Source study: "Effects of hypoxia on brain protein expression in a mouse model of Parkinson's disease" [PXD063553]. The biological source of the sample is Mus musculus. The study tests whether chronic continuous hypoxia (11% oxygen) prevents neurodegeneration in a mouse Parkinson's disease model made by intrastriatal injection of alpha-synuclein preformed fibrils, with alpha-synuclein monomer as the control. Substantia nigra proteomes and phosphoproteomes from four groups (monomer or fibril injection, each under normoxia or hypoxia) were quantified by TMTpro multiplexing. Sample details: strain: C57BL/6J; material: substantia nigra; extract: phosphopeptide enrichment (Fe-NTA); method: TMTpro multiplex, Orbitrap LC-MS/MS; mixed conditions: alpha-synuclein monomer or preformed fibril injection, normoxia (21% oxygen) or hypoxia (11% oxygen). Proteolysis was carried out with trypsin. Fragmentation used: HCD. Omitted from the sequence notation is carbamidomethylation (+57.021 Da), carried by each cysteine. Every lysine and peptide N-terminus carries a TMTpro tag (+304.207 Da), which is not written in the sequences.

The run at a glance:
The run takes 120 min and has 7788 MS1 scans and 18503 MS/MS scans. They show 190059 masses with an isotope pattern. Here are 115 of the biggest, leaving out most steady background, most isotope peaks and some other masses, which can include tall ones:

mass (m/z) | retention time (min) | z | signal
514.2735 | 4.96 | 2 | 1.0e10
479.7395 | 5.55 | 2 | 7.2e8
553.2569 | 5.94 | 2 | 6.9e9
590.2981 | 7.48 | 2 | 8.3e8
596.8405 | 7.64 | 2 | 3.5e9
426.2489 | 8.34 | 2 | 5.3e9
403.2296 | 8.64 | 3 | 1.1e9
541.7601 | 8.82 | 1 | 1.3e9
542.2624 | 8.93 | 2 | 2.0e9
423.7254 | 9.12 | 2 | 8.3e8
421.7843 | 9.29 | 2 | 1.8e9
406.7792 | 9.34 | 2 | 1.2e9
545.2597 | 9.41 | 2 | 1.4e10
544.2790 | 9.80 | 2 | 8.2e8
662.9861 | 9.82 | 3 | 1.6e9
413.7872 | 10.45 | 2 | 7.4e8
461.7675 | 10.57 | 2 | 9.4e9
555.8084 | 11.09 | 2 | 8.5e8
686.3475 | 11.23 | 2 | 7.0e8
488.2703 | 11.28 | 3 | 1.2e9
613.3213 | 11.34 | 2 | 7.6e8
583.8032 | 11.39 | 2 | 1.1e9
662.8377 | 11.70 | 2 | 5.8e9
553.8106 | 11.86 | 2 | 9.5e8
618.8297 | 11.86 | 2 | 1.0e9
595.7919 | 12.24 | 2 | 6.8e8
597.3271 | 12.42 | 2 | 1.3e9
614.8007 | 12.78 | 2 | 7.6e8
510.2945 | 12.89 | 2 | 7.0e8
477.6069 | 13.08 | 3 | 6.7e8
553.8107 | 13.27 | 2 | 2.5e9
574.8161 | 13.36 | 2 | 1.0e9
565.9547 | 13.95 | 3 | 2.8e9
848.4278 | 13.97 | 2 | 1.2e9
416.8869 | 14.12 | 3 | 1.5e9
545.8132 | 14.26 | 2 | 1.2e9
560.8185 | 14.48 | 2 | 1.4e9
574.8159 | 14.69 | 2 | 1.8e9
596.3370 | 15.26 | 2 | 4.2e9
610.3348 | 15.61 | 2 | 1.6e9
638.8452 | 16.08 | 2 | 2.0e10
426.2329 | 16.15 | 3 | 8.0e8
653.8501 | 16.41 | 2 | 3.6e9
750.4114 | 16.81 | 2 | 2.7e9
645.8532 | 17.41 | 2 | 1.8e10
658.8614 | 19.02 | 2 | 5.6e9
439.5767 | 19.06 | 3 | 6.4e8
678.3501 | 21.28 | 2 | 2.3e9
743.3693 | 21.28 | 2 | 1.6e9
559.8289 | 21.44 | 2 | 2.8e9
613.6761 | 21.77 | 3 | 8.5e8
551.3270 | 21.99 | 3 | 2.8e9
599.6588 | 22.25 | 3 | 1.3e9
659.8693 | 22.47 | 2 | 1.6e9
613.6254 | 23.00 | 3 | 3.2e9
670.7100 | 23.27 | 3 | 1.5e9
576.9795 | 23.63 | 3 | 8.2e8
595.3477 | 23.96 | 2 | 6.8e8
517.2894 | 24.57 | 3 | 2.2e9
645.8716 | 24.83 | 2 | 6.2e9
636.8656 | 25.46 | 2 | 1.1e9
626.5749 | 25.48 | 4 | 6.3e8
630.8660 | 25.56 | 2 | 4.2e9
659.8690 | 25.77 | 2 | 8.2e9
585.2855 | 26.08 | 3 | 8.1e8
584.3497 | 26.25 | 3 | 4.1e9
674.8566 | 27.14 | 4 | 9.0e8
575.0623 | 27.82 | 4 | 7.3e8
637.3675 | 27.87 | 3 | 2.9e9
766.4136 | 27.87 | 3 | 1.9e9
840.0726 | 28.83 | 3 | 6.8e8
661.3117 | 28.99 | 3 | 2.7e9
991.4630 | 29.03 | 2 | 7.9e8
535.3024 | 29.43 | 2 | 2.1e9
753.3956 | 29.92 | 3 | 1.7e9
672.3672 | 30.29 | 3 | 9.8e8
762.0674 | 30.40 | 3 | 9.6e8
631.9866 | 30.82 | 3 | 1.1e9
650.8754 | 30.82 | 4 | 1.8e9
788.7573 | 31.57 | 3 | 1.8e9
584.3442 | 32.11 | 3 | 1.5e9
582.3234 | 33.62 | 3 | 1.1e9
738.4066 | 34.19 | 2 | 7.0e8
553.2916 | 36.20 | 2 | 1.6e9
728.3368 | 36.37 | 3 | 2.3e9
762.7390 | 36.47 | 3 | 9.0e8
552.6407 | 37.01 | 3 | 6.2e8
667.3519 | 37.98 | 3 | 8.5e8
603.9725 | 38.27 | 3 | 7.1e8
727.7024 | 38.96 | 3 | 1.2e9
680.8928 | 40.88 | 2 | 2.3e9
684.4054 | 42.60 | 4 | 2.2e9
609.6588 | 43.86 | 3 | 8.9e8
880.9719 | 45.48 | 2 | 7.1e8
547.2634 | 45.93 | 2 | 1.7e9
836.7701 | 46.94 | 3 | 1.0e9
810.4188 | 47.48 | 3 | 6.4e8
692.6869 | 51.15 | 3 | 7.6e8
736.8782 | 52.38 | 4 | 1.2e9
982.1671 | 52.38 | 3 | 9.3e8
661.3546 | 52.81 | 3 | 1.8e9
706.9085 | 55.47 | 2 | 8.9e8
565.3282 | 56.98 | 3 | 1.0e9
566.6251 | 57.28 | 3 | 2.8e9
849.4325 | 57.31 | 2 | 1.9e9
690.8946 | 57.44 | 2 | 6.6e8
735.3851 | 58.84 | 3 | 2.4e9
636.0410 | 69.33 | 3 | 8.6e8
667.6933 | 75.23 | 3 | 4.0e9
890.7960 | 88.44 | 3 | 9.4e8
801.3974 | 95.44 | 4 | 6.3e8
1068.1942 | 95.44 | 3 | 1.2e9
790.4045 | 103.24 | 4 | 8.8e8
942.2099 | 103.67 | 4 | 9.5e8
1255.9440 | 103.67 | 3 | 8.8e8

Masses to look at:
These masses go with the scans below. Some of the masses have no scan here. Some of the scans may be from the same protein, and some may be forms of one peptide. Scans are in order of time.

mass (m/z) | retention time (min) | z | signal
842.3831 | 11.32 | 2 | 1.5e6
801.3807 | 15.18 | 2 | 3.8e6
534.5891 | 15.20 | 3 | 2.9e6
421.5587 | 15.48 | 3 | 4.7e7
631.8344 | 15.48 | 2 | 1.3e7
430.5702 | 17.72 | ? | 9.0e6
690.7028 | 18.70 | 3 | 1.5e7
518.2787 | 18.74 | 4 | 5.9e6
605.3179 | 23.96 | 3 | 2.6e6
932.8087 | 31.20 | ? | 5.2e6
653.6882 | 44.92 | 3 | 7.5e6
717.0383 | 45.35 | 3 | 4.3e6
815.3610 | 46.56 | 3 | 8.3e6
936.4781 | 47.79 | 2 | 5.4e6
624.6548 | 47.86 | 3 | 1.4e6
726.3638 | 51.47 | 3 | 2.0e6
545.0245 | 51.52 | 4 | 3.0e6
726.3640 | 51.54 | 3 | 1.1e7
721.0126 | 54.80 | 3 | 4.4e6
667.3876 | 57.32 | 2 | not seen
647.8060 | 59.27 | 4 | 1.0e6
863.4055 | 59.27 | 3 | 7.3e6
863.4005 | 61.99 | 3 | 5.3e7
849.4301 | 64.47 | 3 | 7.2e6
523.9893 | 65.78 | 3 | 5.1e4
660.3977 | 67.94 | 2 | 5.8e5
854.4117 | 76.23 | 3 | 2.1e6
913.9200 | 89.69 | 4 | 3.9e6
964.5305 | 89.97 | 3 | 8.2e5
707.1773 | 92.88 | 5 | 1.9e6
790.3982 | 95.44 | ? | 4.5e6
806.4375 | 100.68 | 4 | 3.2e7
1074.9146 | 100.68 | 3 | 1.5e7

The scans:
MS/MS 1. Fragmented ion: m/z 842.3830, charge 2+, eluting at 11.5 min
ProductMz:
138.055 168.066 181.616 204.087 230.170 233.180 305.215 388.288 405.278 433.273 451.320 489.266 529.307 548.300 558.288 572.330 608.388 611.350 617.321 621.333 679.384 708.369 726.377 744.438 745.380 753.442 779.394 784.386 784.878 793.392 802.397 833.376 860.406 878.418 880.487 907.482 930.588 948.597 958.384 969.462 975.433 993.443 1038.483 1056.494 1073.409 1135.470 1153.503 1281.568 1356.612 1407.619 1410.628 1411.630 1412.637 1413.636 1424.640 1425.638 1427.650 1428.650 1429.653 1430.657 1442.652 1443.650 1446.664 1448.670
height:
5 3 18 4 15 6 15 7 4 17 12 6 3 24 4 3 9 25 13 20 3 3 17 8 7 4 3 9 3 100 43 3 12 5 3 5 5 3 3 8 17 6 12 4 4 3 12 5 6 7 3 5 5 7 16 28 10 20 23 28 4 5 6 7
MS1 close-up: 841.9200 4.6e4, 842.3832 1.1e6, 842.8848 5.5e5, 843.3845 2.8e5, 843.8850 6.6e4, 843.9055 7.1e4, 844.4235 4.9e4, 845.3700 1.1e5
Peptide candidates:
1) ADANDS[Phospho]DCK [doubtful]
From: PRAME like 34 (Pramel34, E0CZF1), if the peptide is right
Interpreted peaks:
| m/z | ion |
|---|---|
| 793.39 | precursor-H3PO4²⁺ |
| 611.35 | y2 |
| 726.38 | y3 |
| 975.43 | b7-H3PO4 |
| 305.22 | intact tag |
| 451.32 | y1 |
| 860.41 | b6-H3PO4 |
| 1073.41 | b7 |
| 1135.47 | b8-H3PO4 |
| 833.38 | precursor-H2O²⁺ |
| 958.38 | b6 |
| 708.37 | y3-H2O |

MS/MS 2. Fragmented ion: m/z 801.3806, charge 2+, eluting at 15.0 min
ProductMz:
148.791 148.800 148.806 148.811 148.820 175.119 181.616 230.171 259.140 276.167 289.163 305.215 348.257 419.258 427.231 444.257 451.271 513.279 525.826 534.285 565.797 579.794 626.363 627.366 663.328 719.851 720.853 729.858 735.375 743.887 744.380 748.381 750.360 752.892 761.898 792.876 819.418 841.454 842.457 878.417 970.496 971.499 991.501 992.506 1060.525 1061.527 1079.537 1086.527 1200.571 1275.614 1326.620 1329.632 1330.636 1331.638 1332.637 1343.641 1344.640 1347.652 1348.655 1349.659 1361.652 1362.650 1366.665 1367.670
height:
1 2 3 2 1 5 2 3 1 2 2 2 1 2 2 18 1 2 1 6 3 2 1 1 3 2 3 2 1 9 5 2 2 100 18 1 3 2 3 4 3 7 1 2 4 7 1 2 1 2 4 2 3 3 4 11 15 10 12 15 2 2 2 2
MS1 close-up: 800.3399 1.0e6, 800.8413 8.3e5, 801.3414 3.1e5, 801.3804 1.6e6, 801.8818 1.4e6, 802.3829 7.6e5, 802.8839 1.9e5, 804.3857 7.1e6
Peptide candidates:
1) NDESQLS[Phospho]PATR [confident]
From: Plectin (Plec, Q9QXS1)
Interpreted peaks:
| m/z | ion |
|---|---|
| 444.26 | y4 |
| 534.29 | b2 |
| 175.12 | y1 |
| 1060.53 | b7-H3PO4 |
| 878.42 | b5 |
| 663.33 | b3 |
| 970.50 | y9-H3PO4 |
| 276.17 | y2 |
| 419.26 | b1 |
| 750.36 | b4 |
| 513.28 | y5-H3PO4 |
| 841.45 | y8-H3PO4 |
| 427.23 | y4-NH3 |
| 305.22 | intact tag |
| 991.50 | b6 |
| 259.14 | y2-NH3 |
| 626.36 | y6-H3PO4 |

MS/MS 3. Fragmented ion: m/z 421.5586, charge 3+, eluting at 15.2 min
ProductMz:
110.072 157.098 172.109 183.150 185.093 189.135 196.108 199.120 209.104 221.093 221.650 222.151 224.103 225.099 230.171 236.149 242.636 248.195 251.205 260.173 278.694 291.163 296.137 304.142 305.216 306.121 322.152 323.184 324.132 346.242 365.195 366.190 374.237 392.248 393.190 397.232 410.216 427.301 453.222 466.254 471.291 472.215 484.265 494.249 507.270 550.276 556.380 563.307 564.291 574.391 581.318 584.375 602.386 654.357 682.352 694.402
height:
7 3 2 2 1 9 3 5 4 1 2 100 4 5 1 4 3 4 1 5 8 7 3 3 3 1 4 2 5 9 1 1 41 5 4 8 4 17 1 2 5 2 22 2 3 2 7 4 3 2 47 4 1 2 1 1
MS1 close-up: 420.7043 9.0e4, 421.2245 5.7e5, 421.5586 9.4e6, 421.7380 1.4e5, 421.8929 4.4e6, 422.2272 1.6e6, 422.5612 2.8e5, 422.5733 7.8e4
Peptide candidates:
1) S[Phospho]PIYRSR [fairly confident]
From: tRNA (32-2'-O)-methyltransferase regulator THADA (Thada, A8C756)
Interpreted peaks:
| m/z | ion |
|---|---|
| 581.32 | y4 |
| 291.16 | y4²⁺ |
| 471.29 | b2-H3PO4 |
| 584.38 | b3-H3PO4 |
| 563.31 | y4-H2O |
| 305.22 | intact tag |
| 564.29 | y4-NH3 |
| 654.36 | a3 |
| 472.22 | b1 |
| 682.35 | b3 |
| 694.40 | y5 |

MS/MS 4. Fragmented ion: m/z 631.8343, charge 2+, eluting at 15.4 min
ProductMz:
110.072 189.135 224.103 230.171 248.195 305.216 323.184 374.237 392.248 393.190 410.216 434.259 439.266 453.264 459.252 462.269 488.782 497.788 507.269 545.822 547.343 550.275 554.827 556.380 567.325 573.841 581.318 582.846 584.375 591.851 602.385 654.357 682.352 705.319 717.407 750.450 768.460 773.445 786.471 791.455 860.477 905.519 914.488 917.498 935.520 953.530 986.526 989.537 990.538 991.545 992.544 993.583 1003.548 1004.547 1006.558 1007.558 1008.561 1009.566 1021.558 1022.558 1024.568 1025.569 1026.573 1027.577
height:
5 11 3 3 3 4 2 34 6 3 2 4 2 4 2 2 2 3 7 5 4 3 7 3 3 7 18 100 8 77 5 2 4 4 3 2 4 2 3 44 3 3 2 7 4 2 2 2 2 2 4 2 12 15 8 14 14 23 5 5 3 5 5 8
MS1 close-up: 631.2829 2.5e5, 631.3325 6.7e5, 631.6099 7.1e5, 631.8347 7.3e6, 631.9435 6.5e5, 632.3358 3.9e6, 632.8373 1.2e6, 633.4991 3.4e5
Peptide candidates:
1) S[Phospho]PIYRSR [leaning]
From: tRNA (32-2'-O)-methyltransferase regulator THADA (Thada, A8C756), if the peptide is right
Interpreted peaks:
| m/z | ion |
|---|---|
| 582.85 | precursor-H3PO4²⁺ |
| 791.46 | y6 |
| 581.32 | y4 |
| 584.38 | b3-H3PO4 |
| 682.35 | b3 |
| 305.22 | intact tag |
| 654.36 | a3 |
| 773.45 | y6-H2O |

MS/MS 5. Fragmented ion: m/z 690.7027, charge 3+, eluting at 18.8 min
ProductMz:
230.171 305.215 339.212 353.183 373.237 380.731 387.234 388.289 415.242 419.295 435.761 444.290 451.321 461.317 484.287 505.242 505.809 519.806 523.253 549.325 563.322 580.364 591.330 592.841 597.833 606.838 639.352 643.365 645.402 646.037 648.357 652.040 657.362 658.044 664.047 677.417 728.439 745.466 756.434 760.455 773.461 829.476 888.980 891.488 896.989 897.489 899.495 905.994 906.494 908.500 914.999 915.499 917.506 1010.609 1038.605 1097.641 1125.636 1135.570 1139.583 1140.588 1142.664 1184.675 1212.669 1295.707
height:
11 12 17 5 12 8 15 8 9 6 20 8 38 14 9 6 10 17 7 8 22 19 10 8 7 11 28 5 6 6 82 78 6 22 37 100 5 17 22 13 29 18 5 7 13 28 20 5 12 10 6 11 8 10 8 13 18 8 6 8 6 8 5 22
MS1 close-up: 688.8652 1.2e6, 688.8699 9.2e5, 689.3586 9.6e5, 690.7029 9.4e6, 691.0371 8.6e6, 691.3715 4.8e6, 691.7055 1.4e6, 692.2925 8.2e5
Peptide candidates:
1) RPSQPPASST[Phospho]PEK [confident]
From: Protein unc-13 homolog C (Unc13c, Q8K0T7)
Interpreted peaks:
| m/z | ion |
|---|---|
| 677.42 | y3 |
| 648.36 | b10-H3PO4²⁺ |
| 451.32 | y1 |
| 773.46 | b4 |
| 1295.71 | b10-H3PO4 |
| 658.04 | precursor-H3PO4³⁺ |
| 756.43 | b4-NH3 |
| 563.32 | b8²⁺ |
| 435.76 | b5²⁺ |
| 580.36 | y2 |
| 1125.64 | b8 |
| 339.21 | y3²⁺ |
| 745.47 | a4 |
| 519.81 | b7²⁺ |
| 387.23 | b4²⁺ |
| 461.32 | b1 |
| 1097.64 | a8 |
| 760.46 | y4-H3PO4 |
| 305.22 | intact tag |
| 606.84 | b9²⁺ |
| 1010.61 | a7 |
| 484.29 | b6²⁺ |
| 1184.68 | a9 |
| 1038.61 | b7 |
| 380.73 | y4-H3PO4²⁺ |
| 597.83 | b9-H2O²⁺ |
| 645.40 | b3 |
| 1212.67 | b9 |
| 353.18 | int. PPAS |

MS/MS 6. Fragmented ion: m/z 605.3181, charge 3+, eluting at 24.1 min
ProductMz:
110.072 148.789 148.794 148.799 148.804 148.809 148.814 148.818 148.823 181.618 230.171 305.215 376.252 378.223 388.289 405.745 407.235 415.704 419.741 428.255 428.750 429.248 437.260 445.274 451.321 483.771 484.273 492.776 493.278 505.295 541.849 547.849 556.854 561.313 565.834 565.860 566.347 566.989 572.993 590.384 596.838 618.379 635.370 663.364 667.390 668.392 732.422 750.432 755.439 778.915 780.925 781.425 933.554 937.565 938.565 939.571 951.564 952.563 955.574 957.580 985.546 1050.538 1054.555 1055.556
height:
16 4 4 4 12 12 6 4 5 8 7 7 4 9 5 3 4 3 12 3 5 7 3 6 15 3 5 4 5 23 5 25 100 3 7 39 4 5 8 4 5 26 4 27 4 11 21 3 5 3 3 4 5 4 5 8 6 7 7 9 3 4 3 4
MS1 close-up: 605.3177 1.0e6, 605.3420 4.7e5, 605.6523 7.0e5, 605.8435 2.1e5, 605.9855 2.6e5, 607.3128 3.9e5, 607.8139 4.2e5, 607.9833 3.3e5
Peptide candidates:
1) AEIHTQPS[Phospho]DK [leaning]
2) AEIHT[Phospho]QPSDK [doubtful]
From: Uncharacterized protein (Q8BR82)
Interpreted peaks (top candidate):
| m/z | ion |
|---|---|
| 618.38 | b3 |
| 505.30 | b2 |
| 732.42 | y4-H3PO4 |
| 110.07 | imm(H) |
| 451.32 | y1 |
| 419.74 | b5-H2O²⁺ |
| 378.22 | b4²⁺ |
| 305.22 | intact tag |
| 755.44 | b4 |
| 428.75 | b5²⁺ |
| 376.25 | b1 |
| 635.37 | y3-H3PO4 |
| 590.38 | a3 |
| 566.35 | y2 |
| 492.78 | b6²⁺ |
| 483.77 | b6-H2O²⁺ |
| 415.70 | y4²⁺ |

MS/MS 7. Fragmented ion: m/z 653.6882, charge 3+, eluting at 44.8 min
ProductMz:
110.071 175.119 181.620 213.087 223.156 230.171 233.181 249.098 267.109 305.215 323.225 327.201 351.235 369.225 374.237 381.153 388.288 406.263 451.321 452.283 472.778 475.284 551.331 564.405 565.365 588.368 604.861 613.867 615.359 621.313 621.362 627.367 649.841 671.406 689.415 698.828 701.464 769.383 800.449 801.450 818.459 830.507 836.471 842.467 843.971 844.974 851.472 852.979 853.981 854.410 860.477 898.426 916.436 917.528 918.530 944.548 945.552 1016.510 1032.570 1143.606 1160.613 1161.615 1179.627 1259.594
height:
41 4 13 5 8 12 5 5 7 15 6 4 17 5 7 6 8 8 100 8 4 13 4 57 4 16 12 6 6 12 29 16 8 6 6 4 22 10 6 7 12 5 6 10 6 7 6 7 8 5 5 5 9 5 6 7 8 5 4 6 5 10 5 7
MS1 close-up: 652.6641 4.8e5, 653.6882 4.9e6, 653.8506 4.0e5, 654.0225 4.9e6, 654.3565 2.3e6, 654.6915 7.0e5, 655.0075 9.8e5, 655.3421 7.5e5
Peptide candidates:
1) TS[Phospho]ITEVNEHIK [confident]
From: Protein unc-13 homolog C (Unc13c, Q8K0T7)
Interpreted peaks:
| m/z | ion |
|---|---|
| 451.32 | y1 |
| 564.41 | y2 |
| 110.07 | imm(H) |
| 701.46 | y3 |
| 351.24 | y3²⁺ |
| 588.37 | b3-H3PO4 |
| 305.22 | intact tag |
| 475.28 | b2-H3PO4 |
| 818.46 | b5-H3PO4 |
| 769.38 | b4-H2O |
| 916.44 | b5 |
| 406.26 | b1 |
| 945.55 | y5 M+1 |
| 944.55 | y5 |
| 267.11 | int. EH |
| 918.53 | b6-H3PO4 M+1 |
| 381.15 | int. NEH |
| 689.42 | b4-H3PO4 |
| 917.53 | b6-H3PO4 |
| 898.43 | b5-H2O |
| 1160.61 | b8-H3PO4 |
| 830.51 | y4 |
| 249.10 | int. EH-H2O |
| 472.78 | y5²⁺ |

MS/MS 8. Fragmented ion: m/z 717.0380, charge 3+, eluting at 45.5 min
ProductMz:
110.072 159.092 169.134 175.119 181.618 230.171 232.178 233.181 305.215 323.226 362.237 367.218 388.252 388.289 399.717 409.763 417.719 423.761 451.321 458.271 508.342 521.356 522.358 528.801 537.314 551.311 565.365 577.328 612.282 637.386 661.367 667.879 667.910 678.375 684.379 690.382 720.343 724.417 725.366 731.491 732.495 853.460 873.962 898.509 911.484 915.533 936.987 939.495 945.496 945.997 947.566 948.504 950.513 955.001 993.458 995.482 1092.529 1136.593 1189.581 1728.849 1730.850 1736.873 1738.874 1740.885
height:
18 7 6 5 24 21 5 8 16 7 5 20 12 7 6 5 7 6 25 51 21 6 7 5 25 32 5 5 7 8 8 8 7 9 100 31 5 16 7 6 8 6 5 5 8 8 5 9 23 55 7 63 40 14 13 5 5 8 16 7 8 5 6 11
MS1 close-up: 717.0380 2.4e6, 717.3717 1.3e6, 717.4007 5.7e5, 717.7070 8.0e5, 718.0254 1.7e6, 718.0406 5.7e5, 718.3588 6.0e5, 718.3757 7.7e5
Peptide candidates:
1) GAGSRLS[Phospho]WPESEGK [confident]
From: Arf-GAP with GTPase, ANK repeat and PH domain-containing protein 2 (Agap2, Q3UHD9)
Interpreted peaks:
| m/z | ion |
|---|---|
| 684.38 | precursor-H3PO4³⁺ |
| 458.27 | b7-H3PO4²⁺ |
| 950.51 | y6 |
| 551.31 | b8-H3PO4²⁺ |
| 451.32 | y1 |
| 508.34 | y2 |
| 367.22 | b5²⁺ |
| 305.22 | intact tag |
| 724.42 | y4 |
| 915.53 | b7-H3PO4 |
| 1136.59 | y7 |
| 637.39 | y3 |
| 159.09 | imm(W) |
| 853.46 | y5 |
| 423.76 | b6²⁺ |
| 362.24 | b1 |
| 577.33 | b4 |

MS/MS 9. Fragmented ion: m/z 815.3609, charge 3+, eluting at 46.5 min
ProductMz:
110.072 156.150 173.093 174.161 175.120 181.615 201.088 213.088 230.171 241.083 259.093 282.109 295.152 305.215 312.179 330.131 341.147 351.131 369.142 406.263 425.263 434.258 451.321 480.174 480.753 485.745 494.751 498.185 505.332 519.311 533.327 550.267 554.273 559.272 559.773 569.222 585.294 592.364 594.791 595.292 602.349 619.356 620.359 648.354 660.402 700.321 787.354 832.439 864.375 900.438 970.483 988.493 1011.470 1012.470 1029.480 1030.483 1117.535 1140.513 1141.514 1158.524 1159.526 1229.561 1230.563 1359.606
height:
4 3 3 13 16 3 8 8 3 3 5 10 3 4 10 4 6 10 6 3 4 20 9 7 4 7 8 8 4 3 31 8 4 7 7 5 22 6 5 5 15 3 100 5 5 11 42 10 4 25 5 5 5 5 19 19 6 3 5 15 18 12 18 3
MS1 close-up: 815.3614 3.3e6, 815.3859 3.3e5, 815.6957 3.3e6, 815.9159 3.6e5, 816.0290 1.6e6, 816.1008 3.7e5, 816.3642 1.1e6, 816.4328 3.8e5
Peptide candidates:
1) EVSPDS[Phospho]SEAEELSDCLHR [tentative]
2) EVSPDSS[Phospho]EAEELSDCLHR [tentative]
From: Chloride channel CLIC-like protein 1 (Clcc1, Q99LI2)
Interpreted peaks (top candidate):
| m/z | ion |
|---|---|
| 620.36 | b3 |
| 787.35 | y6 |
| 533.33 | b2 |
| 900.44 | y7 |
| 585.29 | y4 |
| 434.26 | b1 |
| 1030.48 | y8 M+1 |
| 1029.48 | y8 |
| 1159.53 | y9 M+1 |
| 1230.56 | y10 M+1 |
| 175.12 | y1 |
| 1158.52 | y9 |
| 602.35 | b3-H2O |
| 1229.56 | y10 |
| 700.32 | y5 |
| 832.44 | b5 |
| 312.18 | y2 |
| 213.09 | int. PD |
| 201.09 | int. EA |
| 1117.54 | b8-H3PO4 |
| 592.36 | a3 |
| 988.49 | b7-H3PO4 |
| 1012.47 | y8-H2O M+1 |
| 259.09 | int. EE |
| 1011.47 | y8-H2O |
| 330.13 | int. EAE |
| 425.26 | y3 |
| 505.33 | a2 |
| 110.07 | imm(H) |
| 305.22 | intact tag |
| 241.08 | int. EE-H2O |
| 295.15 | y2-NH3 |
| 173.09 | int. EA-CO |
| 1140.51 | y9-H2O |
| 406.26 | a1 |

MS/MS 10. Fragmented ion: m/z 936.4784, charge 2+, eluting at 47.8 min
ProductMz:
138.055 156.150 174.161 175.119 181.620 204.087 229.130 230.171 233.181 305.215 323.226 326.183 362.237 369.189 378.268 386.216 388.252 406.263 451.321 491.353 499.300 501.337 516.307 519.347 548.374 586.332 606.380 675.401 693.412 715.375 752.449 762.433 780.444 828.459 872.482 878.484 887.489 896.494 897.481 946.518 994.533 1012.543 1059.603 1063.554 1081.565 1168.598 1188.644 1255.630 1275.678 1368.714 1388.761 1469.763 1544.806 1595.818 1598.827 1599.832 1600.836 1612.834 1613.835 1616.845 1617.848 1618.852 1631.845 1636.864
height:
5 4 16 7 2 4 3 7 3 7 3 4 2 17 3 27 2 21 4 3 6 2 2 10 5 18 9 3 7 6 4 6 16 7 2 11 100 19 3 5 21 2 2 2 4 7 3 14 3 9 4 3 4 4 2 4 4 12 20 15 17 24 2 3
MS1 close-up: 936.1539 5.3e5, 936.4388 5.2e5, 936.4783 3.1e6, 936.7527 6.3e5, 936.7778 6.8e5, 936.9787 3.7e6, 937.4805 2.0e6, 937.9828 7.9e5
Peptide candidates:
1) TISSSPS[Phospho]IESLPGGR [fairly confident]
From: TBC1 domain family member 5 (Tbc1d5, Q80XQ2)
Interpreted peaks:
| m/z | ion |
|---|---|
| 887.49 | precursor-H3PO4²⁺ |
| 386.22 | y4 |
| 994.53 | y10-H3PO4 |
| 406.26 | b1 |
| 586.33 | y6 |
| 369.19 | y4-NH3 |
| 780.44 | b5 |
| 1255.63 | y13-H3PO4 |
| 519.35 | b2 |
| 1368.71 | y14-H3PO4 |
| 606.38 | b3 |
| 828.46 | y8 |
| 305.22 | intact tag |
| 1168.60 | y12-H3PO4 |
| 693.41 | b4 |
| 175.12 | y1 |
| 715.38 | y7 |
| 762.43 | b5-H2O |
| 499.30 | y5 |
| 946.52 | b7-H3PO4 |
| 1081.57 | y11-H3PO4 |
| 752.45 | a5 |
| 1388.76 | b11-H3PO4 |
| 1188.64 | b9-H3PO4 |
| 675.40 | b4-H2O |
| 491.35 | a2 |
| 1275.68 | b10-H3PO4 |
| 897.48 | y9-H3PO4 |
| 378.27 | a1 |
| 1059.60 | b8-H3PO4 |
| 501.34 | b2-H2O |

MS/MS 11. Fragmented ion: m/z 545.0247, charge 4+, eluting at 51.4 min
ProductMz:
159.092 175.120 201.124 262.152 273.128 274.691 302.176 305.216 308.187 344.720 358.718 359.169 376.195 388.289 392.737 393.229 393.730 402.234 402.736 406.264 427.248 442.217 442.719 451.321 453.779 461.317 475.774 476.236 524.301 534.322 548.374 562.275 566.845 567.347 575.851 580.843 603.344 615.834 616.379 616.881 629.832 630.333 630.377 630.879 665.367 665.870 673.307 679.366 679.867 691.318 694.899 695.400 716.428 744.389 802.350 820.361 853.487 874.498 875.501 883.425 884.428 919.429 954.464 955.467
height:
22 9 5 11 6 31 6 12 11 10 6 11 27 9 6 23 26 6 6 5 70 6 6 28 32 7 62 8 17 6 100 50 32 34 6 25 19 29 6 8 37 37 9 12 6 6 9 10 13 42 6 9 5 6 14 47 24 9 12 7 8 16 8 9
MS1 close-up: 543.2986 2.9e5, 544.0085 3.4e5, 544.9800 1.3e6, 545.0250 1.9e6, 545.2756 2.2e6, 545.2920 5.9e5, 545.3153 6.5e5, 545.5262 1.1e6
Peptide candidates:
1) RPPES[Phospho]PPIVEEWNSR [confident]
From: RNA guanine-N7 methyltransferase activating subunit (Ramac, Q9CQY2)
Interpreted peaks:
| m/z | ion |
|---|---|
| 427.25 | b5-H3PO4²⁺ |
| 475.77 | b6-H3PO4²⁺ |
| 562.28 | y4 |
| 820.36 | y6 |
| 691.32 | y5 |
| 630.33 | b8²⁺ M+1 |
| 629.83 | b8²⁺ |
| 376.20 | y3 |
| 580.84 | b8-H3PO4²⁺ |
| 853.49 | b5-H3PO4 |
| 159.09 | imm(W) |
| 524.30 | b7-H3PO4²⁺ |
| 919.43 | y7 |
| 802.35 | y6-H2O |
| 679.87 | b9²⁺ M+1 |
| 305.22 | intact tag |
| 630.88 | b9-H3PO4²⁺ M+1 |
| 359.17 | y3-NH3 |
| 262.15 | y2 |
| 679.37 | b9²⁺ |
| 630.38 | b9-H3PO4²⁺ |
| 673.31 | y5-H2O |
| 175.12 | y1 |
| 695.40 | b10-H3PO4²⁺ M+1 |
| 476.24 | b5²⁺ |
| 461.32 | b1 |
| 392.74 | b4²⁺ |
| 694.90 | b10-H3PO4²⁺ |
| 273.13 | y4-NH3²⁺ |

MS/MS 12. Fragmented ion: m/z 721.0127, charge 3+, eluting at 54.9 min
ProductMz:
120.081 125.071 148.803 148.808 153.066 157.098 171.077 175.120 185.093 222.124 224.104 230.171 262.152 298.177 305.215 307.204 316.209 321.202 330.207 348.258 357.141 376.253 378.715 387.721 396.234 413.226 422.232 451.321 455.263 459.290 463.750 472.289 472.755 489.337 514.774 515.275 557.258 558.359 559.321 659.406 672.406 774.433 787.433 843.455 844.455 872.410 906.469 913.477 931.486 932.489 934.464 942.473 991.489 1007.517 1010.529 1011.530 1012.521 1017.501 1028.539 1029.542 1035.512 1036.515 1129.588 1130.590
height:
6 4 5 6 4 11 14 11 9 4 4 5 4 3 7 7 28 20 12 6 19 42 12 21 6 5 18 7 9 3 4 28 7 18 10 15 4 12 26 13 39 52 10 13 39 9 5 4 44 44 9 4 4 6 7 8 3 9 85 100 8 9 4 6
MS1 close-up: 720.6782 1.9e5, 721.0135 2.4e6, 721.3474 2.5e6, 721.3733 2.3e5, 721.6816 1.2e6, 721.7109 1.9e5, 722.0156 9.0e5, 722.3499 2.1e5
Peptide candidates:
1) ALS[Phospho]TDCTPSGDLSPLSR [fairly confident]
2) ALST[Phospho]DCTPSGDLSPLSR [doubtful]
From: Arf-GAP with GTPase, ANK repeat and PH domain-containing protein 2 (Agap2, Q3UHD9)
Interpreted peaks (top candidate):
| m/z | ion |
|---|---|
| 1029.54 | y10 M+1 |
| 1028.54 | y10 |
| 774.43 | b5-H3PO4 |
| 932.49 | y9 M+1 |
| 931.49 | y9 |
| 376.25 | b1 |
| 672.41 | y6 |
| 844.46 | y8 |
| 472.29 | y4 |
| 559.32 | y5 |
| 357.14 | int. PSGD |
| 489.34 | b2 |
| 659.41 | b4-H3PO4 |
| 558.36 | b3-H3PO4 |
| 157.10 | int. PS-CO |
| 175.12 | y1 |
| 787.43 | y7 |
| 514.77 | y10²⁺ |
| 185.09 | int. PS |
| 455.26 | y4-NH3 |
| 872.41 | b5 |
| 934.46 | b6-H3PO4 |
| 1036.52 | b7-H3PO4 M+1 |
| 1011.53 | y10-H2O M+1 |
| 1035.51 | b7-H3PO4 |
| 305.22 | intact tag |
| 1010.53 | y10-H2O |
| 348.26 | a1 |
| 262.15 | y2 |
| 913.48 | y9-H2O |
| 557.26 | int. PSGDLS |
| 1129.59 | y11 |
| 298.18 | int. LSP |

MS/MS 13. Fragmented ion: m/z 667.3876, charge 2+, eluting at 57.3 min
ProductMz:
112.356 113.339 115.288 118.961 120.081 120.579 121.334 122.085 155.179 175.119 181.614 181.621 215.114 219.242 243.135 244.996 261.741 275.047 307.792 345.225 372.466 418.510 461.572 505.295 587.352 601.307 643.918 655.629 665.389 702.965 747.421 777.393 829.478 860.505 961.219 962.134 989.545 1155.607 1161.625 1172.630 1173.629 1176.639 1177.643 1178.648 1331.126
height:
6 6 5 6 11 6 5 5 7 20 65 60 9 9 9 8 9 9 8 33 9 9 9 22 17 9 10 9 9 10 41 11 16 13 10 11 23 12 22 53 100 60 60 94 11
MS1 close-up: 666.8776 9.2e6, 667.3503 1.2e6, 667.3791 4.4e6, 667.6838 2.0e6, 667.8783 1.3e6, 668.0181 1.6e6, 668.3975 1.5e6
Peptide candidates:
1) AELELELGR [leaning]
From: Plectin (Plec, Q9QXS1), if the peptide is right
Interpreted peaks:
| m/z | ion |
|---|---|
| 747.42 | b4 |
| 345.23 | y3 |
| 989.55 | b6 |
| 505.30 | b2 |
| 175.12 | y1 |
| 587.35 | y5 |
| 829.48 | y7 |
| 860.51 | b5 |
| 215.11 | y2-NH3 |

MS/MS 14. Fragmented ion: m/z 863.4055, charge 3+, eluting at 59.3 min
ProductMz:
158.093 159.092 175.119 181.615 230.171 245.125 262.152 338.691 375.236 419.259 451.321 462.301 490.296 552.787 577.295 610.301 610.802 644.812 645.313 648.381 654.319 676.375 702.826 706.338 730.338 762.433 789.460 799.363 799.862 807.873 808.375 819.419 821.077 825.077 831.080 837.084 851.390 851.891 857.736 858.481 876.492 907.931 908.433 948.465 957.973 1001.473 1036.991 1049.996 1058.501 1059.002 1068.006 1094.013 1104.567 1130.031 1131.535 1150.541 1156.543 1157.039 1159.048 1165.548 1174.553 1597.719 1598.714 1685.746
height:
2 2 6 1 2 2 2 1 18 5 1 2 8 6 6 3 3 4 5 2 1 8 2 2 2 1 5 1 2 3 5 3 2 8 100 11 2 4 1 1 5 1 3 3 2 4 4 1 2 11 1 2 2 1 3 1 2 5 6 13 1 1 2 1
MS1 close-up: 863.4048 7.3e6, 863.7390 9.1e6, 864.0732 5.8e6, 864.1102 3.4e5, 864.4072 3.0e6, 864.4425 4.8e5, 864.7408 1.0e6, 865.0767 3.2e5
Peptide candidates:
1) NAWLSPNDS[Phospho]DRELESDLSR [confident]
From: Protein unc-13 homolog C (Unc13c, Q8K0T7)
Interpreted peaks:
| m/z | ion |
|---|---|
| 375.24 | y3 |
| 676.38 | b3 |
| 490.30 | b2 |
| 175.12 | y1 |
| 552.79 | y9²⁺ |
| 577.30 | y5 |
| 645.31 | y11-H3PO4²⁺ M+1 |
| 789.46 | b4 |
| 876.49 | b5 |
| 419.26 | b1 |
| 644.81 | y11-H3PO4²⁺ |
| 610.80 | y10²⁺ M+1 |
| 819.42 | y7 |
| 948.47 | y8 |
| 610.30 | y10²⁺ |
| 807.87 | y14-H3PO4²⁺ |
| 1058.50 | b16-H3PO4²⁺ |
| 648.38 | a3 |
| 159.09 | imm(W) |
| 245.13 | y2-NH3 |
| 706.34 | y6 |
| 851.39 | y15-H3PO4²⁺ |
| 1104.57 | y9 |
| 462.30 | a2 |
| 262.15 | y2 |
| 158.09 | y1-NH3 |
| 858.48 | b5-H2O |
| 907.93 | y16-H3PO4²⁺ |
| 857.74 | precursor-NH3³⁺ |

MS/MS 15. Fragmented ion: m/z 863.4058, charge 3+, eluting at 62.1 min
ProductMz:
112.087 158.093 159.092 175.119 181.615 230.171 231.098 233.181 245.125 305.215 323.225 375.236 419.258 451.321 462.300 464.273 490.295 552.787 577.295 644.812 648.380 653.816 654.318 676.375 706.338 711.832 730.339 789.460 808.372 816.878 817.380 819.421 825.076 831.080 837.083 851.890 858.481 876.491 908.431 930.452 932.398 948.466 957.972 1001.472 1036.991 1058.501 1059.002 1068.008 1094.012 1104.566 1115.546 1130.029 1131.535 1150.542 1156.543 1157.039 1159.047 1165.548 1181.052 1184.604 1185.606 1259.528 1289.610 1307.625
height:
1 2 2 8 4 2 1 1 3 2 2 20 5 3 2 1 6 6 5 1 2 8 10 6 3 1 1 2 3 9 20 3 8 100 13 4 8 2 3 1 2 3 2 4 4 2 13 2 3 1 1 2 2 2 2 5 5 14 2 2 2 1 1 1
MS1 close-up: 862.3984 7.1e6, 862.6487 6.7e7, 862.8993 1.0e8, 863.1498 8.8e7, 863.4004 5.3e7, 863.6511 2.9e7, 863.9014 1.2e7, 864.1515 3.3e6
The same precursor as scan 14, but 3 min later. A modification may sit on another residue here, which would move the fragments between the two sites. The peaks in common include that scan's y1, y3, y5, y6, y7, y8, y9 and y9²⁺.
Peptide candidates:
1) NAWLS[Phospho]PNDSDRELESDLSR [confident]
From: Protein unc-13 homolog C (Unc13c, Q8K0T7)
Interpreted peaks:
| m/z | ion |
|---|---|
| 375.24 | y3 |
| 654.32 | y11²⁺ M+1 |
| 816.88 | y14²⁺ |
| 653.82 | y11²⁺ |
| 175.12 | y1 |
| 858.48 | b5-H3PO4 |
| 490.30 | b2 |
| 552.79 | y9²⁺ |
| 676.38 | b3 |
| 419.26 | b1 |
| 577.30 | y5 |
| 819.42 | y7 |
| 948.47 | y8 |
| 808.37 | y14-NH3²⁺ |
| 706.34 | y6 |
| 245.13 | y2-NH3 |
| 789.46 | b4 |
| 305.22 | intact tag |
| 158.09 | y1-NH3 |
| 462.30 | a2 |
| 648.38 | a3 |
| 159.09 | imm(W) |
| 1185.61 | b8-H3PO4 M+1 |
| 1058.50 | b16-H3PO4²⁺ |
| 1184.60 | b8-H3PO4 |
| 1289.61 | y11-NH3 |
| 1104.57 | y9 |
| 930.45 | y8-H2O |
| 644.81 | y11-H2O²⁺ |
| 112.09 | imm(R-NH3) |

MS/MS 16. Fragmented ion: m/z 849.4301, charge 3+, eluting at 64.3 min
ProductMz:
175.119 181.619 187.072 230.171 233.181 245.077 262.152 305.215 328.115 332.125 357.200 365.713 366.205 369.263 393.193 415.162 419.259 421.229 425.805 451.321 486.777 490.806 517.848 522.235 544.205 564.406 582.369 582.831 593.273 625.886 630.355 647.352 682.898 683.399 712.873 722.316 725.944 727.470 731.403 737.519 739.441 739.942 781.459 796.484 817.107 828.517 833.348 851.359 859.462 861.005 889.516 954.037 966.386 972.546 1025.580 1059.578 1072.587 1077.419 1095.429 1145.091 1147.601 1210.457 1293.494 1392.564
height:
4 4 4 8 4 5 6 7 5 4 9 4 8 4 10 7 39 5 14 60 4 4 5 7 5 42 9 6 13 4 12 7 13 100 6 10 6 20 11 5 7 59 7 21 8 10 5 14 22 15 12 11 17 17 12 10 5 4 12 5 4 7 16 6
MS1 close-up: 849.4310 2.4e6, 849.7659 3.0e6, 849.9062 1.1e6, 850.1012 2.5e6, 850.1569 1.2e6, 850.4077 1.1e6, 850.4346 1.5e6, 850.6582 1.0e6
Peptide candidates:
1) NPNTQLSTS[Phospho]FDETYIK [leaning]
2) NPNTQLST[Phospho]SFDETYIK [doubtful]
From: Neuronal tyrosine-phosphorylated phosphoinositide-3-kinase adapter 2 (Nyap2, Q8BM65)
Interpreted peaks (top candidate):
| m/z | ion |
|---|---|
| 451.32 | y1 |
| 564.41 | y2 |
| 419.26 | b1 |
| 859.46 | b5 |
| 727.47 | y3 |
| 972.55 | b6 |
| 630.36 | b3 |
| 731.40 | b4 |
| 828.52 | y4 |
| 1059.58 | b7 |
| 305.22 | intact tag |
| 1072.59 | y6 |

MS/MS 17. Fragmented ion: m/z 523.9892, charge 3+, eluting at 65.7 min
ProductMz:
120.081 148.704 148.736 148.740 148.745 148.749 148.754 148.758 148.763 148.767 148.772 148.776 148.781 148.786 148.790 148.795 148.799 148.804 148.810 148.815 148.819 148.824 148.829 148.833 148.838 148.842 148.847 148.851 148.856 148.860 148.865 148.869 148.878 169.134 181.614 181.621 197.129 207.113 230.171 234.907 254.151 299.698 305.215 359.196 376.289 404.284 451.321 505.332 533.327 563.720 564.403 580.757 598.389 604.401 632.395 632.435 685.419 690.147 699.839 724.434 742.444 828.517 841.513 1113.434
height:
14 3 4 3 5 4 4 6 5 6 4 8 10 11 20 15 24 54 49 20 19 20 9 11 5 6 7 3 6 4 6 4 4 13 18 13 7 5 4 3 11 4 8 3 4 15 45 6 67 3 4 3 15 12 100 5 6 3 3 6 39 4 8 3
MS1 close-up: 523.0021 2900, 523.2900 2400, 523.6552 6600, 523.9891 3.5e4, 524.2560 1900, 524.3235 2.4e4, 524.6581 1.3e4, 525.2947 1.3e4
Peptide candidates:
1) VEVPVGSFK [confident]
From: Plectin (Plec, Q9QXS1)
Interpreted peaks:
| m/z | ion |
|---|---|
| 632.40 | b3 |
| 533.33 | b2 |
| 451.32 | y1 |
| 742.44 | y4 |
| 598.39 | y2 |
| 404.28 | b1 |
| 120.08 | imm(F) |
| 169.13 | int. VP-CO |
| 604.40 | a3 |
| 254.15 | int. PVG |
| 305.22 | intact tag |
| 841.51 | y5 |
| 197.13 | int. VP |
| 505.33 | a2 |
| 724.43 | y4-H2O |
| 685.42 | y3 |
| 376.29 | a1 |
| 828.52 | b5 |
| 299.70 | y2²⁺ |

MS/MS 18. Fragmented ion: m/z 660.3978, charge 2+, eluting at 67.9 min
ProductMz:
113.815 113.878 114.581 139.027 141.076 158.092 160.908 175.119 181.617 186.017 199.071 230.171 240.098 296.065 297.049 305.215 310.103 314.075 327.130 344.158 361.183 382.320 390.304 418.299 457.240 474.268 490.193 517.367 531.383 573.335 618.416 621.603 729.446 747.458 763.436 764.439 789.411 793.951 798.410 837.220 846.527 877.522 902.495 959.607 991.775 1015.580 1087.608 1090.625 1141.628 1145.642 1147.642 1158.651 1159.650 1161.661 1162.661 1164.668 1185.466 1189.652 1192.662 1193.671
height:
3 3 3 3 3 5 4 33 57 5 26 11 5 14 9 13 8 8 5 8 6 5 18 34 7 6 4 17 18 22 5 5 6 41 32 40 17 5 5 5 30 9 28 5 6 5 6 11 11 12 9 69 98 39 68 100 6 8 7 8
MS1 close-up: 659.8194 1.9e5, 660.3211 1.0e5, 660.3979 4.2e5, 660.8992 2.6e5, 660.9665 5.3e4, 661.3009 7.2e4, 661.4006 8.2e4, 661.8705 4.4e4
Peptide candidates:
1) LISEVIGER [confident]
From: Glycerol-3-phosphate dehydrogenase [NAD(+)], cytoplasmic (Gpd1, P13707)
Interpreted peaks:
| m/z | ion |
|---|---|
| 747.46 | b4 |
| 418.30 | b1 |
| 175.12 | y1 |
| 846.53 | b5 |
| 902.50 | y8 |
| 573.34 | y5 |
| 390.30 | a1 |
| 531.38 | b2 |
| 789.41 | y7 |
| 305.22 | intact tag |
| 344.16 | y3-NH3 |
| 457.24 | y4-NH3 |
| 474.27 | y4 |
| 361.18 | y3 |
| 729.45 | b4-H2O |
| 959.61 | b6 |
| 618.42 | b3 |
| 158.09 | y1-NH3 |

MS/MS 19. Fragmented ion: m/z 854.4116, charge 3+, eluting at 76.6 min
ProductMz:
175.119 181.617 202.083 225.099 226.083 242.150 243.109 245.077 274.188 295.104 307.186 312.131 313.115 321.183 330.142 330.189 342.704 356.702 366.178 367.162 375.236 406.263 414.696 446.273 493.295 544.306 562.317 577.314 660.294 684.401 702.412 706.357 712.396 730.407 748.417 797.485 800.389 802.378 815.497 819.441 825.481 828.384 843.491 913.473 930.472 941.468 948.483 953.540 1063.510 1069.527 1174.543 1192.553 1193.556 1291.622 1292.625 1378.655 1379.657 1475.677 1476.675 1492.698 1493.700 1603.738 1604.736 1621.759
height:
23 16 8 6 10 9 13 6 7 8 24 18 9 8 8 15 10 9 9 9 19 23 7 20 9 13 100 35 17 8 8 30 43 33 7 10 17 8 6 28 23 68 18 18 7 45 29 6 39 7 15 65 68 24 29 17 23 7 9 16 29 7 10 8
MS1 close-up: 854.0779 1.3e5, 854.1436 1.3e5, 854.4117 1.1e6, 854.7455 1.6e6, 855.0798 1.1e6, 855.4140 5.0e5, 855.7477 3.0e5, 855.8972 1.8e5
Peptide candidates:
1) TSS[Phospho]PAIQNSVEDELEMATVR [fairly confident]
From: Kv channel-interacting protein 4 (Kcnip4, Q6PHZ8)
Interpreted peaks:
| m/z | ion |
|---|---|
| 562.32 | b3-H3PO4 |
| 828.38 | b5 |
| 1193.56 | y10 M+1 |
| 1192.55 | y10 |
| 941.47 | b6 |
| 1063.51 | y9 |
| 577.31 | y5 |
| 730.41 | b5-H3PO4 |
| 706.36 | y6 |
| 1292.63 | y11 M+1 |
| 948.48 | y8 |
| 819.44 | y7 |
| 1291.62 | y11 |
| 175.12 | y1 |
| 406.26 | b1 |
| 1379.66 | y12 M+1 |
| 446.27 | y4 |
| 375.24 | y3 |
| 843.49 | b6-H3PO4 |
| 312.13 | int. QNS-H2O |
| 913.47 | a6 |
| 660.29 | b3 |
| 1378.66 | y12 |
| 800.39 | a5 |
| 1492.70 | y13 |
| 1174.54 | y10-H2O |
| 243.11 | int. QN |
| 1604.74 | y14-NH3 M+1 |
| 493.30 | b2 |
| 242.15 | int. IQ |
| 1476.68 | y13-NH3 M+1 |
| 330.14 | int. QNS |
| 202.08 | int. NS |
| 1069.53 | b7 |
| 930.47 | y8-H2O |
| 274.19 | y2 |
| 1603.74 | y14-NH3 |
| 1475.68 | y13-NH3 |
| 245.08 | int. ED |

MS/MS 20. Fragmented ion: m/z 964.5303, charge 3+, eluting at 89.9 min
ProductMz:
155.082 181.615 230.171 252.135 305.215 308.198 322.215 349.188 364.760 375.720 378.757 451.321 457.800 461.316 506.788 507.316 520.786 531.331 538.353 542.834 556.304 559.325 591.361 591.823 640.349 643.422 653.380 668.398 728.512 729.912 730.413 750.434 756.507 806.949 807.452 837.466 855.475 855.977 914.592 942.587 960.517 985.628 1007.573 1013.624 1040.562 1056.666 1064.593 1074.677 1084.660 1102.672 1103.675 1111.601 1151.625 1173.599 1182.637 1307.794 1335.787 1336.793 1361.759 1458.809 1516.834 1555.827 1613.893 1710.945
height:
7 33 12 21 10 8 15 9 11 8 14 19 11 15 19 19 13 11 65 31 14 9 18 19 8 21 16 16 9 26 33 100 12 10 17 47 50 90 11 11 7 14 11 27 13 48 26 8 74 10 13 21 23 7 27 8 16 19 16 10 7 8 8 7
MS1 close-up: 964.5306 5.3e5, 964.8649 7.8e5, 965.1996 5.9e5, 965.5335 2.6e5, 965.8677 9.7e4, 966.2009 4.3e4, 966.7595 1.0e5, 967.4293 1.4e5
Peptide candidates:
1) RLS[Phospho]LWAAPPGPPLSGGLSPDSK [confident]
From: Arf-GAP with GTPase, ANK repeat and PH domain-containing protein 2 (Agap2, Q3UHD9)
Interpreted peaks:
| m/z | ion |
|---|---|
| 750.43 | y4 |
| 855.98 | y15²⁺ M+1 |
| 1084.66 | b7-H3PO4 |
| 538.35 | y2 |
| 855.48 | y15²⁺ |
| 837.47 | y5 |
| 730.41 | y12²⁺ M+1 |
| 542.83 | b7-H3PO4²⁺ |
| 1013.62 | b6-H3PO4 |
| 1182.64 | b7 |
| 1064.59 | y8 |
| 729.91 | y12²⁺ |
| 1151.63 | y9 |
| 643.42 | b3-H3PO4 |
| 1111.60 | b6 |
| 252.14 | int. PPG |
| 507.32 | b6-H3PO4²⁺ |
| 1336.79 | b10-H3PO4 M+1 |
| 591.82 | b7²⁺ |
| 451.32 | y1 |
| 591.36 | b8-H3PO4²⁺ |
| 807.45 | y14²⁺ M+1 |
| 668.40 | b10-H3PO4²⁺ |
| 1361.76 | y11 |
| 653.38 | y3 |
| 1335.79 | b10-H3PO4 |
| 461.32 | b1 |
| 322.22 | b3-H3PO4²⁺ |
| 556.30 | b6²⁺ |
| 378.76 | b4-H3PO4²⁺ |
| 520.79 | b5²⁺ |
| 1040.56 | b5 |
| 756.51 | b4-H3PO4 |
| 942.59 | b5-H3PO4 |
| 1007.57 | y7 |
| 305.22 | intact tag |
| 806.95 | y14²⁺ |
| 1458.81 | y12 |
| 349.19 | int. PPGP |
| 559.33 | int. PPGPPL |
| 640.35 | b8²⁺ |
| 308.20 | int. PPL |
| 375.72 | y4²⁺ |
| 155.08 | int. PG |

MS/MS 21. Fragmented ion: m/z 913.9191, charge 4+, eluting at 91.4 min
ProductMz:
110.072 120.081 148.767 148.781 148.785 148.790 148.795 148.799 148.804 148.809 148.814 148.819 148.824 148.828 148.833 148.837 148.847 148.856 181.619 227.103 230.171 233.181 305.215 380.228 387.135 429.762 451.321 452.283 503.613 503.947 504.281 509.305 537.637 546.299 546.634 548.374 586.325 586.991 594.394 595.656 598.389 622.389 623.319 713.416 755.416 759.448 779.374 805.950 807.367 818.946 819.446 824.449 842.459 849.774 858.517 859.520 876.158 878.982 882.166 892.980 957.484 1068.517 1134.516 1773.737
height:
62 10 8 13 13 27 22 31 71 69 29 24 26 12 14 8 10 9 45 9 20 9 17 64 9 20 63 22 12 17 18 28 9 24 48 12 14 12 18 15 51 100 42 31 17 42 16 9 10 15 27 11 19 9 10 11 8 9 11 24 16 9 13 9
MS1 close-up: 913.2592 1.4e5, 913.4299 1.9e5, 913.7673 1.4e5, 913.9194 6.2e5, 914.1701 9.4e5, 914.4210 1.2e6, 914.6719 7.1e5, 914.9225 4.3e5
Peptide candidates: unknown

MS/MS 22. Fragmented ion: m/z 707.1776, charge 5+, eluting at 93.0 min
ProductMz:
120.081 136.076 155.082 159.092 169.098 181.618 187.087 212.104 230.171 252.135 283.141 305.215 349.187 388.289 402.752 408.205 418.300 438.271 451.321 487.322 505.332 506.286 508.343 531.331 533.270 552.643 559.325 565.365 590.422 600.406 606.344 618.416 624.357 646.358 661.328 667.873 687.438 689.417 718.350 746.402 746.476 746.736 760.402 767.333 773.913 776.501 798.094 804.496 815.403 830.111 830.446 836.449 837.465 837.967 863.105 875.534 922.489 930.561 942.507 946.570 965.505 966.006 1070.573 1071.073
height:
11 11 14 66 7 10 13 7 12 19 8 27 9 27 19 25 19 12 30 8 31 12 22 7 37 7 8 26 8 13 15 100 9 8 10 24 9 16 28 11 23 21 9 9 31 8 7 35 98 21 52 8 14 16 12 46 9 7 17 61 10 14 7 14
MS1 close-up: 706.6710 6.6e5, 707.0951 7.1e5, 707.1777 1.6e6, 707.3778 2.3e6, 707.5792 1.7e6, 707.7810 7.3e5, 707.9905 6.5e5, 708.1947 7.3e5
Peptide candidates:
1) LSLWAAPPGPPLSGGLS[Phospho]PDSKPGGAPSSSR [leaning]
2) LSLWAAPPGPPLS[Phospho]GGLSPDSKPGGAPSSSR [doubtful]
From: Arf-GAP with GTPase, ANK repeat and PH domain-containing protein 2 (Agap2, Q3UHD9)
Interpreted peaks (top candidate):
| m/z | ion |
|---|---|
| 618.42 | b3 |
| 815.40 | y9 |
| 159.09 | imm(W) |
| 946.57 | b6 |
| 875.53 | b5 |
| 533.27 | y5 |
| 804.50 | b4 |
| 773.91 | y13²⁺ |
| 505.33 | b2 |
| 718.35 | y8 |
| 305.22 | intact tag |
| 408.21 | y9²⁺ |
| 667.87 | y11²⁺ |
| 252.14 | int. PPG |
| 418.30 | b1 |
| 155.08 | int. PG |
| 1071.07 | y20-H3PO4²⁺ M+1 |
| 966.01 | y18-H3PO4²⁺ M+1 |
| 600.41 | b3-H2O |
| 661.33 | y7 |
| 965.51 | y18-H3PO4²⁺ |
| 349.19 | y3 |
| 624.36 | y10²⁺ |
| 776.50 | a4 |
| 487.32 | b2-H2O |
| 559.33 | int. PPGPPL |
| 283.14 | int. PGGA |
| 590.42 | a3 |
| 212.10 | int. PGG |
| 1070.57 | y20-H3PO4²⁺ |
| 169.10 | int. AP |

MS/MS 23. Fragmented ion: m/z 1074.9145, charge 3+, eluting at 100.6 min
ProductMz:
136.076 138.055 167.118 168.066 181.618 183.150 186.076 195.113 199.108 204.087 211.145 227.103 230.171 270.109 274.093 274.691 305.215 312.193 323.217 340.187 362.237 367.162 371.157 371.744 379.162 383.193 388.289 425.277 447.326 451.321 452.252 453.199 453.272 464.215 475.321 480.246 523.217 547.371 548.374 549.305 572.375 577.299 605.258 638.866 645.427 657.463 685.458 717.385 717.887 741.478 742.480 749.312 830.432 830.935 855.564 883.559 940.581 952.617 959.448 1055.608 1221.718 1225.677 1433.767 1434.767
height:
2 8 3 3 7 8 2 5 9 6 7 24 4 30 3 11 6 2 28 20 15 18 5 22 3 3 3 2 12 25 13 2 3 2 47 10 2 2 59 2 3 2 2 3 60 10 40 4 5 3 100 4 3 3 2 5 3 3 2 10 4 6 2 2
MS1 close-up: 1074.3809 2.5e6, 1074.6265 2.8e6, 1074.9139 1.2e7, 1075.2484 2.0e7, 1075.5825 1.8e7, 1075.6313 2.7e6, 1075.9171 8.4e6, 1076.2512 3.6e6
Peptide candidates:
1) GIPLPTGDTS[Phospho]PEPELLPGDPLPPPK [fairly confident]
2) GIPLPTGDT[Phospho]SPEPELLPGDPLPPPK [doubtful]
From: Eukaryotic translation initiation factor 3 subunit G (Eif3g, Q9Z1D1)
Interpreted peaks (top candidate):
| m/z | ion |
|---|---|
| 742.48 | y4 |
| 645.43 | y3 |
| 548.37 | y2 |
| 475.32 | b2 |
| 685.46 | b4 |
| 270.11 | int. PGD |
| 323.22 | y3²⁺ |
| 451.32 | y1 |
| 227.10 | int. PE |
| 371.74 | y4²⁺ |
| 340.19 | int. PEL |
| 367.16 | int. PGDP |
| 362.24 | b1 |
| 447.33 | a2 |
| 274.69 | y2²⁺ |
| 657.46 | a4 |
| 1055.61 | b8 |
| 480.25 | int. PGDPL |
| 199.11 | int. PT |
| 183.15 | int. IP-CO |
| 211.15 | int. IP |
| 1225.68 | b10-H3PO4 |
| 305.22 | intact tag |
| 371.16 | int. PTGD |
| 883.56 | b6 |
| 195.11 | int. PP |
| 1221.72 | y9 |
| 572.38 | b3 |
| 383.19 | int. LPGD |
| 952.62 | y6 |
| 453.27 | int. PELL |
| 167.12 | int. PP-CO |
| 940.58 | b7 |
| 312.19 | int. LPT |
| 577.30 | int. PGDPLP |
| 855.56 | y5 |
| 453.20 | int. PEPE |

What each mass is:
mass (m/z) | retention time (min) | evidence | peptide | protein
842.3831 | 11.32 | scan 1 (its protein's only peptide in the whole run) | ADANDS[Phospho]DCK (only a guess) | Pramel34, if the peptide is right (rests on one peptide)
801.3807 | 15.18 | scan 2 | NDESQLS[Phospho]PATR | Plec
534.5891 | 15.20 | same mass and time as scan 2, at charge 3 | NDESQLS[Phospho]PATR | Plec
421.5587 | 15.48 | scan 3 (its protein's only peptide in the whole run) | S[Phospho]PIYRSR | Thada (rests on one peptide)
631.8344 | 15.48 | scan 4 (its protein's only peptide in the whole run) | S[Phospho]PIYRSR (uncertain) | Thada, if the peptide is right (rests on one peptide)
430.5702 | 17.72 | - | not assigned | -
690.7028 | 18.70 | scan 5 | RPSQPPASST[Phospho]PEK | Unc13c
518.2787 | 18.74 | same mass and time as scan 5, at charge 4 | RPSQPPASST[Phospho]PEK | Unc13c
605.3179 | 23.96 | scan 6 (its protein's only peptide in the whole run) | AEIHTQPS[Phospho]DK (site uncertain) | Uncharacterized protein (Q8BR82) (rests on one peptide)
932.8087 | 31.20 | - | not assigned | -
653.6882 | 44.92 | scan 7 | TS[Phospho]ITEVNEHIK | Unc13c
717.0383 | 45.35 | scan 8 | GAGSRLS[Phospho]WPESEGK | Agap2
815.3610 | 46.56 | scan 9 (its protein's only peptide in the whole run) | EVSPDS[Phospho]SEAEELSDCLHR (site uncertain) | Clcc1 (rests on one peptide)
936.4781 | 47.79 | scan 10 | TISSSPS[Phospho]IESLPGGR | Tbc1d5
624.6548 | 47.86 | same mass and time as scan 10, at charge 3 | TISSSPS[Phospho]IESLPGGR | Tbc1d5
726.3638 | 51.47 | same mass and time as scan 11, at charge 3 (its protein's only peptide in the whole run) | RPPES[Phospho]PPIVEEWNSR | Ramac (rests on one peptide)
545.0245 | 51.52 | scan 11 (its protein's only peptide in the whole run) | RPPES[Phospho]PPIVEEWNSR | Ramac (rests on one peptide)
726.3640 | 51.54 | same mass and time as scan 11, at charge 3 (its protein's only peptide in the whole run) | RPPES[Phospho]PPIVEEWNSR | Ramac (rests on one peptide)
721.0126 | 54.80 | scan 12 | ALS[Phospho]TDCTPSGDLSPLSR (site uncertain) | Agap2
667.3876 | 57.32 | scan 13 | AELELELGR (uncertain) | Plec, if the peptide is right
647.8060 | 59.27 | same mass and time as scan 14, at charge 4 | NAWLSPNDS[Phospho]DRELESDLSR | Unc13c
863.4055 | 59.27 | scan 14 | NAWLSPNDS[Phospho]DRELESDLSR | Unc13c
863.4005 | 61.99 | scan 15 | NAWLS[Phospho]PNDSDRELESDLSR | Unc13c
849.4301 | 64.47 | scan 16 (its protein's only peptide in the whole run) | NPNTQLSTS[Phospho]FDETYIK (site uncertain) | Nyap2 (rests on one peptide)
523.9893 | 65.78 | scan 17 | VEVPVGSFK | Plec
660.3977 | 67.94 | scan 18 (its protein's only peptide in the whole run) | LISEVIGER | Gpd1 (rests on one peptide)
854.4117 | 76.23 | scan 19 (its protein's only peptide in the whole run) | TSS[Phospho]PAIQNSVEDELEMATVR | Kcnip4 (rests on one peptide)
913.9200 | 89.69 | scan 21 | not assigned | -
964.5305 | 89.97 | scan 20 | RLS[Phospho]LWAAPPGPPLSGGLSPDSK | Agap2
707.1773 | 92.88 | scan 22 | LSLWAAPPGPPLSGGLS[Phospho]PDSKPGGAPSSSR (site uncertain) | Agap2
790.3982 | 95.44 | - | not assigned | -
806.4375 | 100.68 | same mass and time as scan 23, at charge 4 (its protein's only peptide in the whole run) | GIPLPTGDTS[Phospho]PEPELLPGDPLPPPK (site uncertain) | Eif3g (rests on one peptide)
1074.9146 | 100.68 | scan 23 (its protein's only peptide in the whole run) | GIPLPTGDTS[Phospho]PEPELLPGDPLPPPK (site uncertain) | Eif3g (rests on one peptide)

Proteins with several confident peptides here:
- Scans 2 and 17: 2 peptides of Plectin (Plec, Q9QXS1). These scans cover residues 722-732 and 3383-3391 of its 4691 residues. Scan 13 may belong here too.
- Scans 5, 7, 14 and 15: 3 peptides of Protein unc-13 homolog C (Unc13c, Q8K0T7). These scans cover residues 442-460, 502-514 and 889-899 of its 2210 residues.
- Scans 8, 12, 20 and 22: 4 peptides of Arf-GAP with GTPase, ANK repeat and PH domain-containing protein 2 (Agap2, Q3UHD9). These scans cover residues 111-141, 205-218 and 800-816 of its 1186 residues.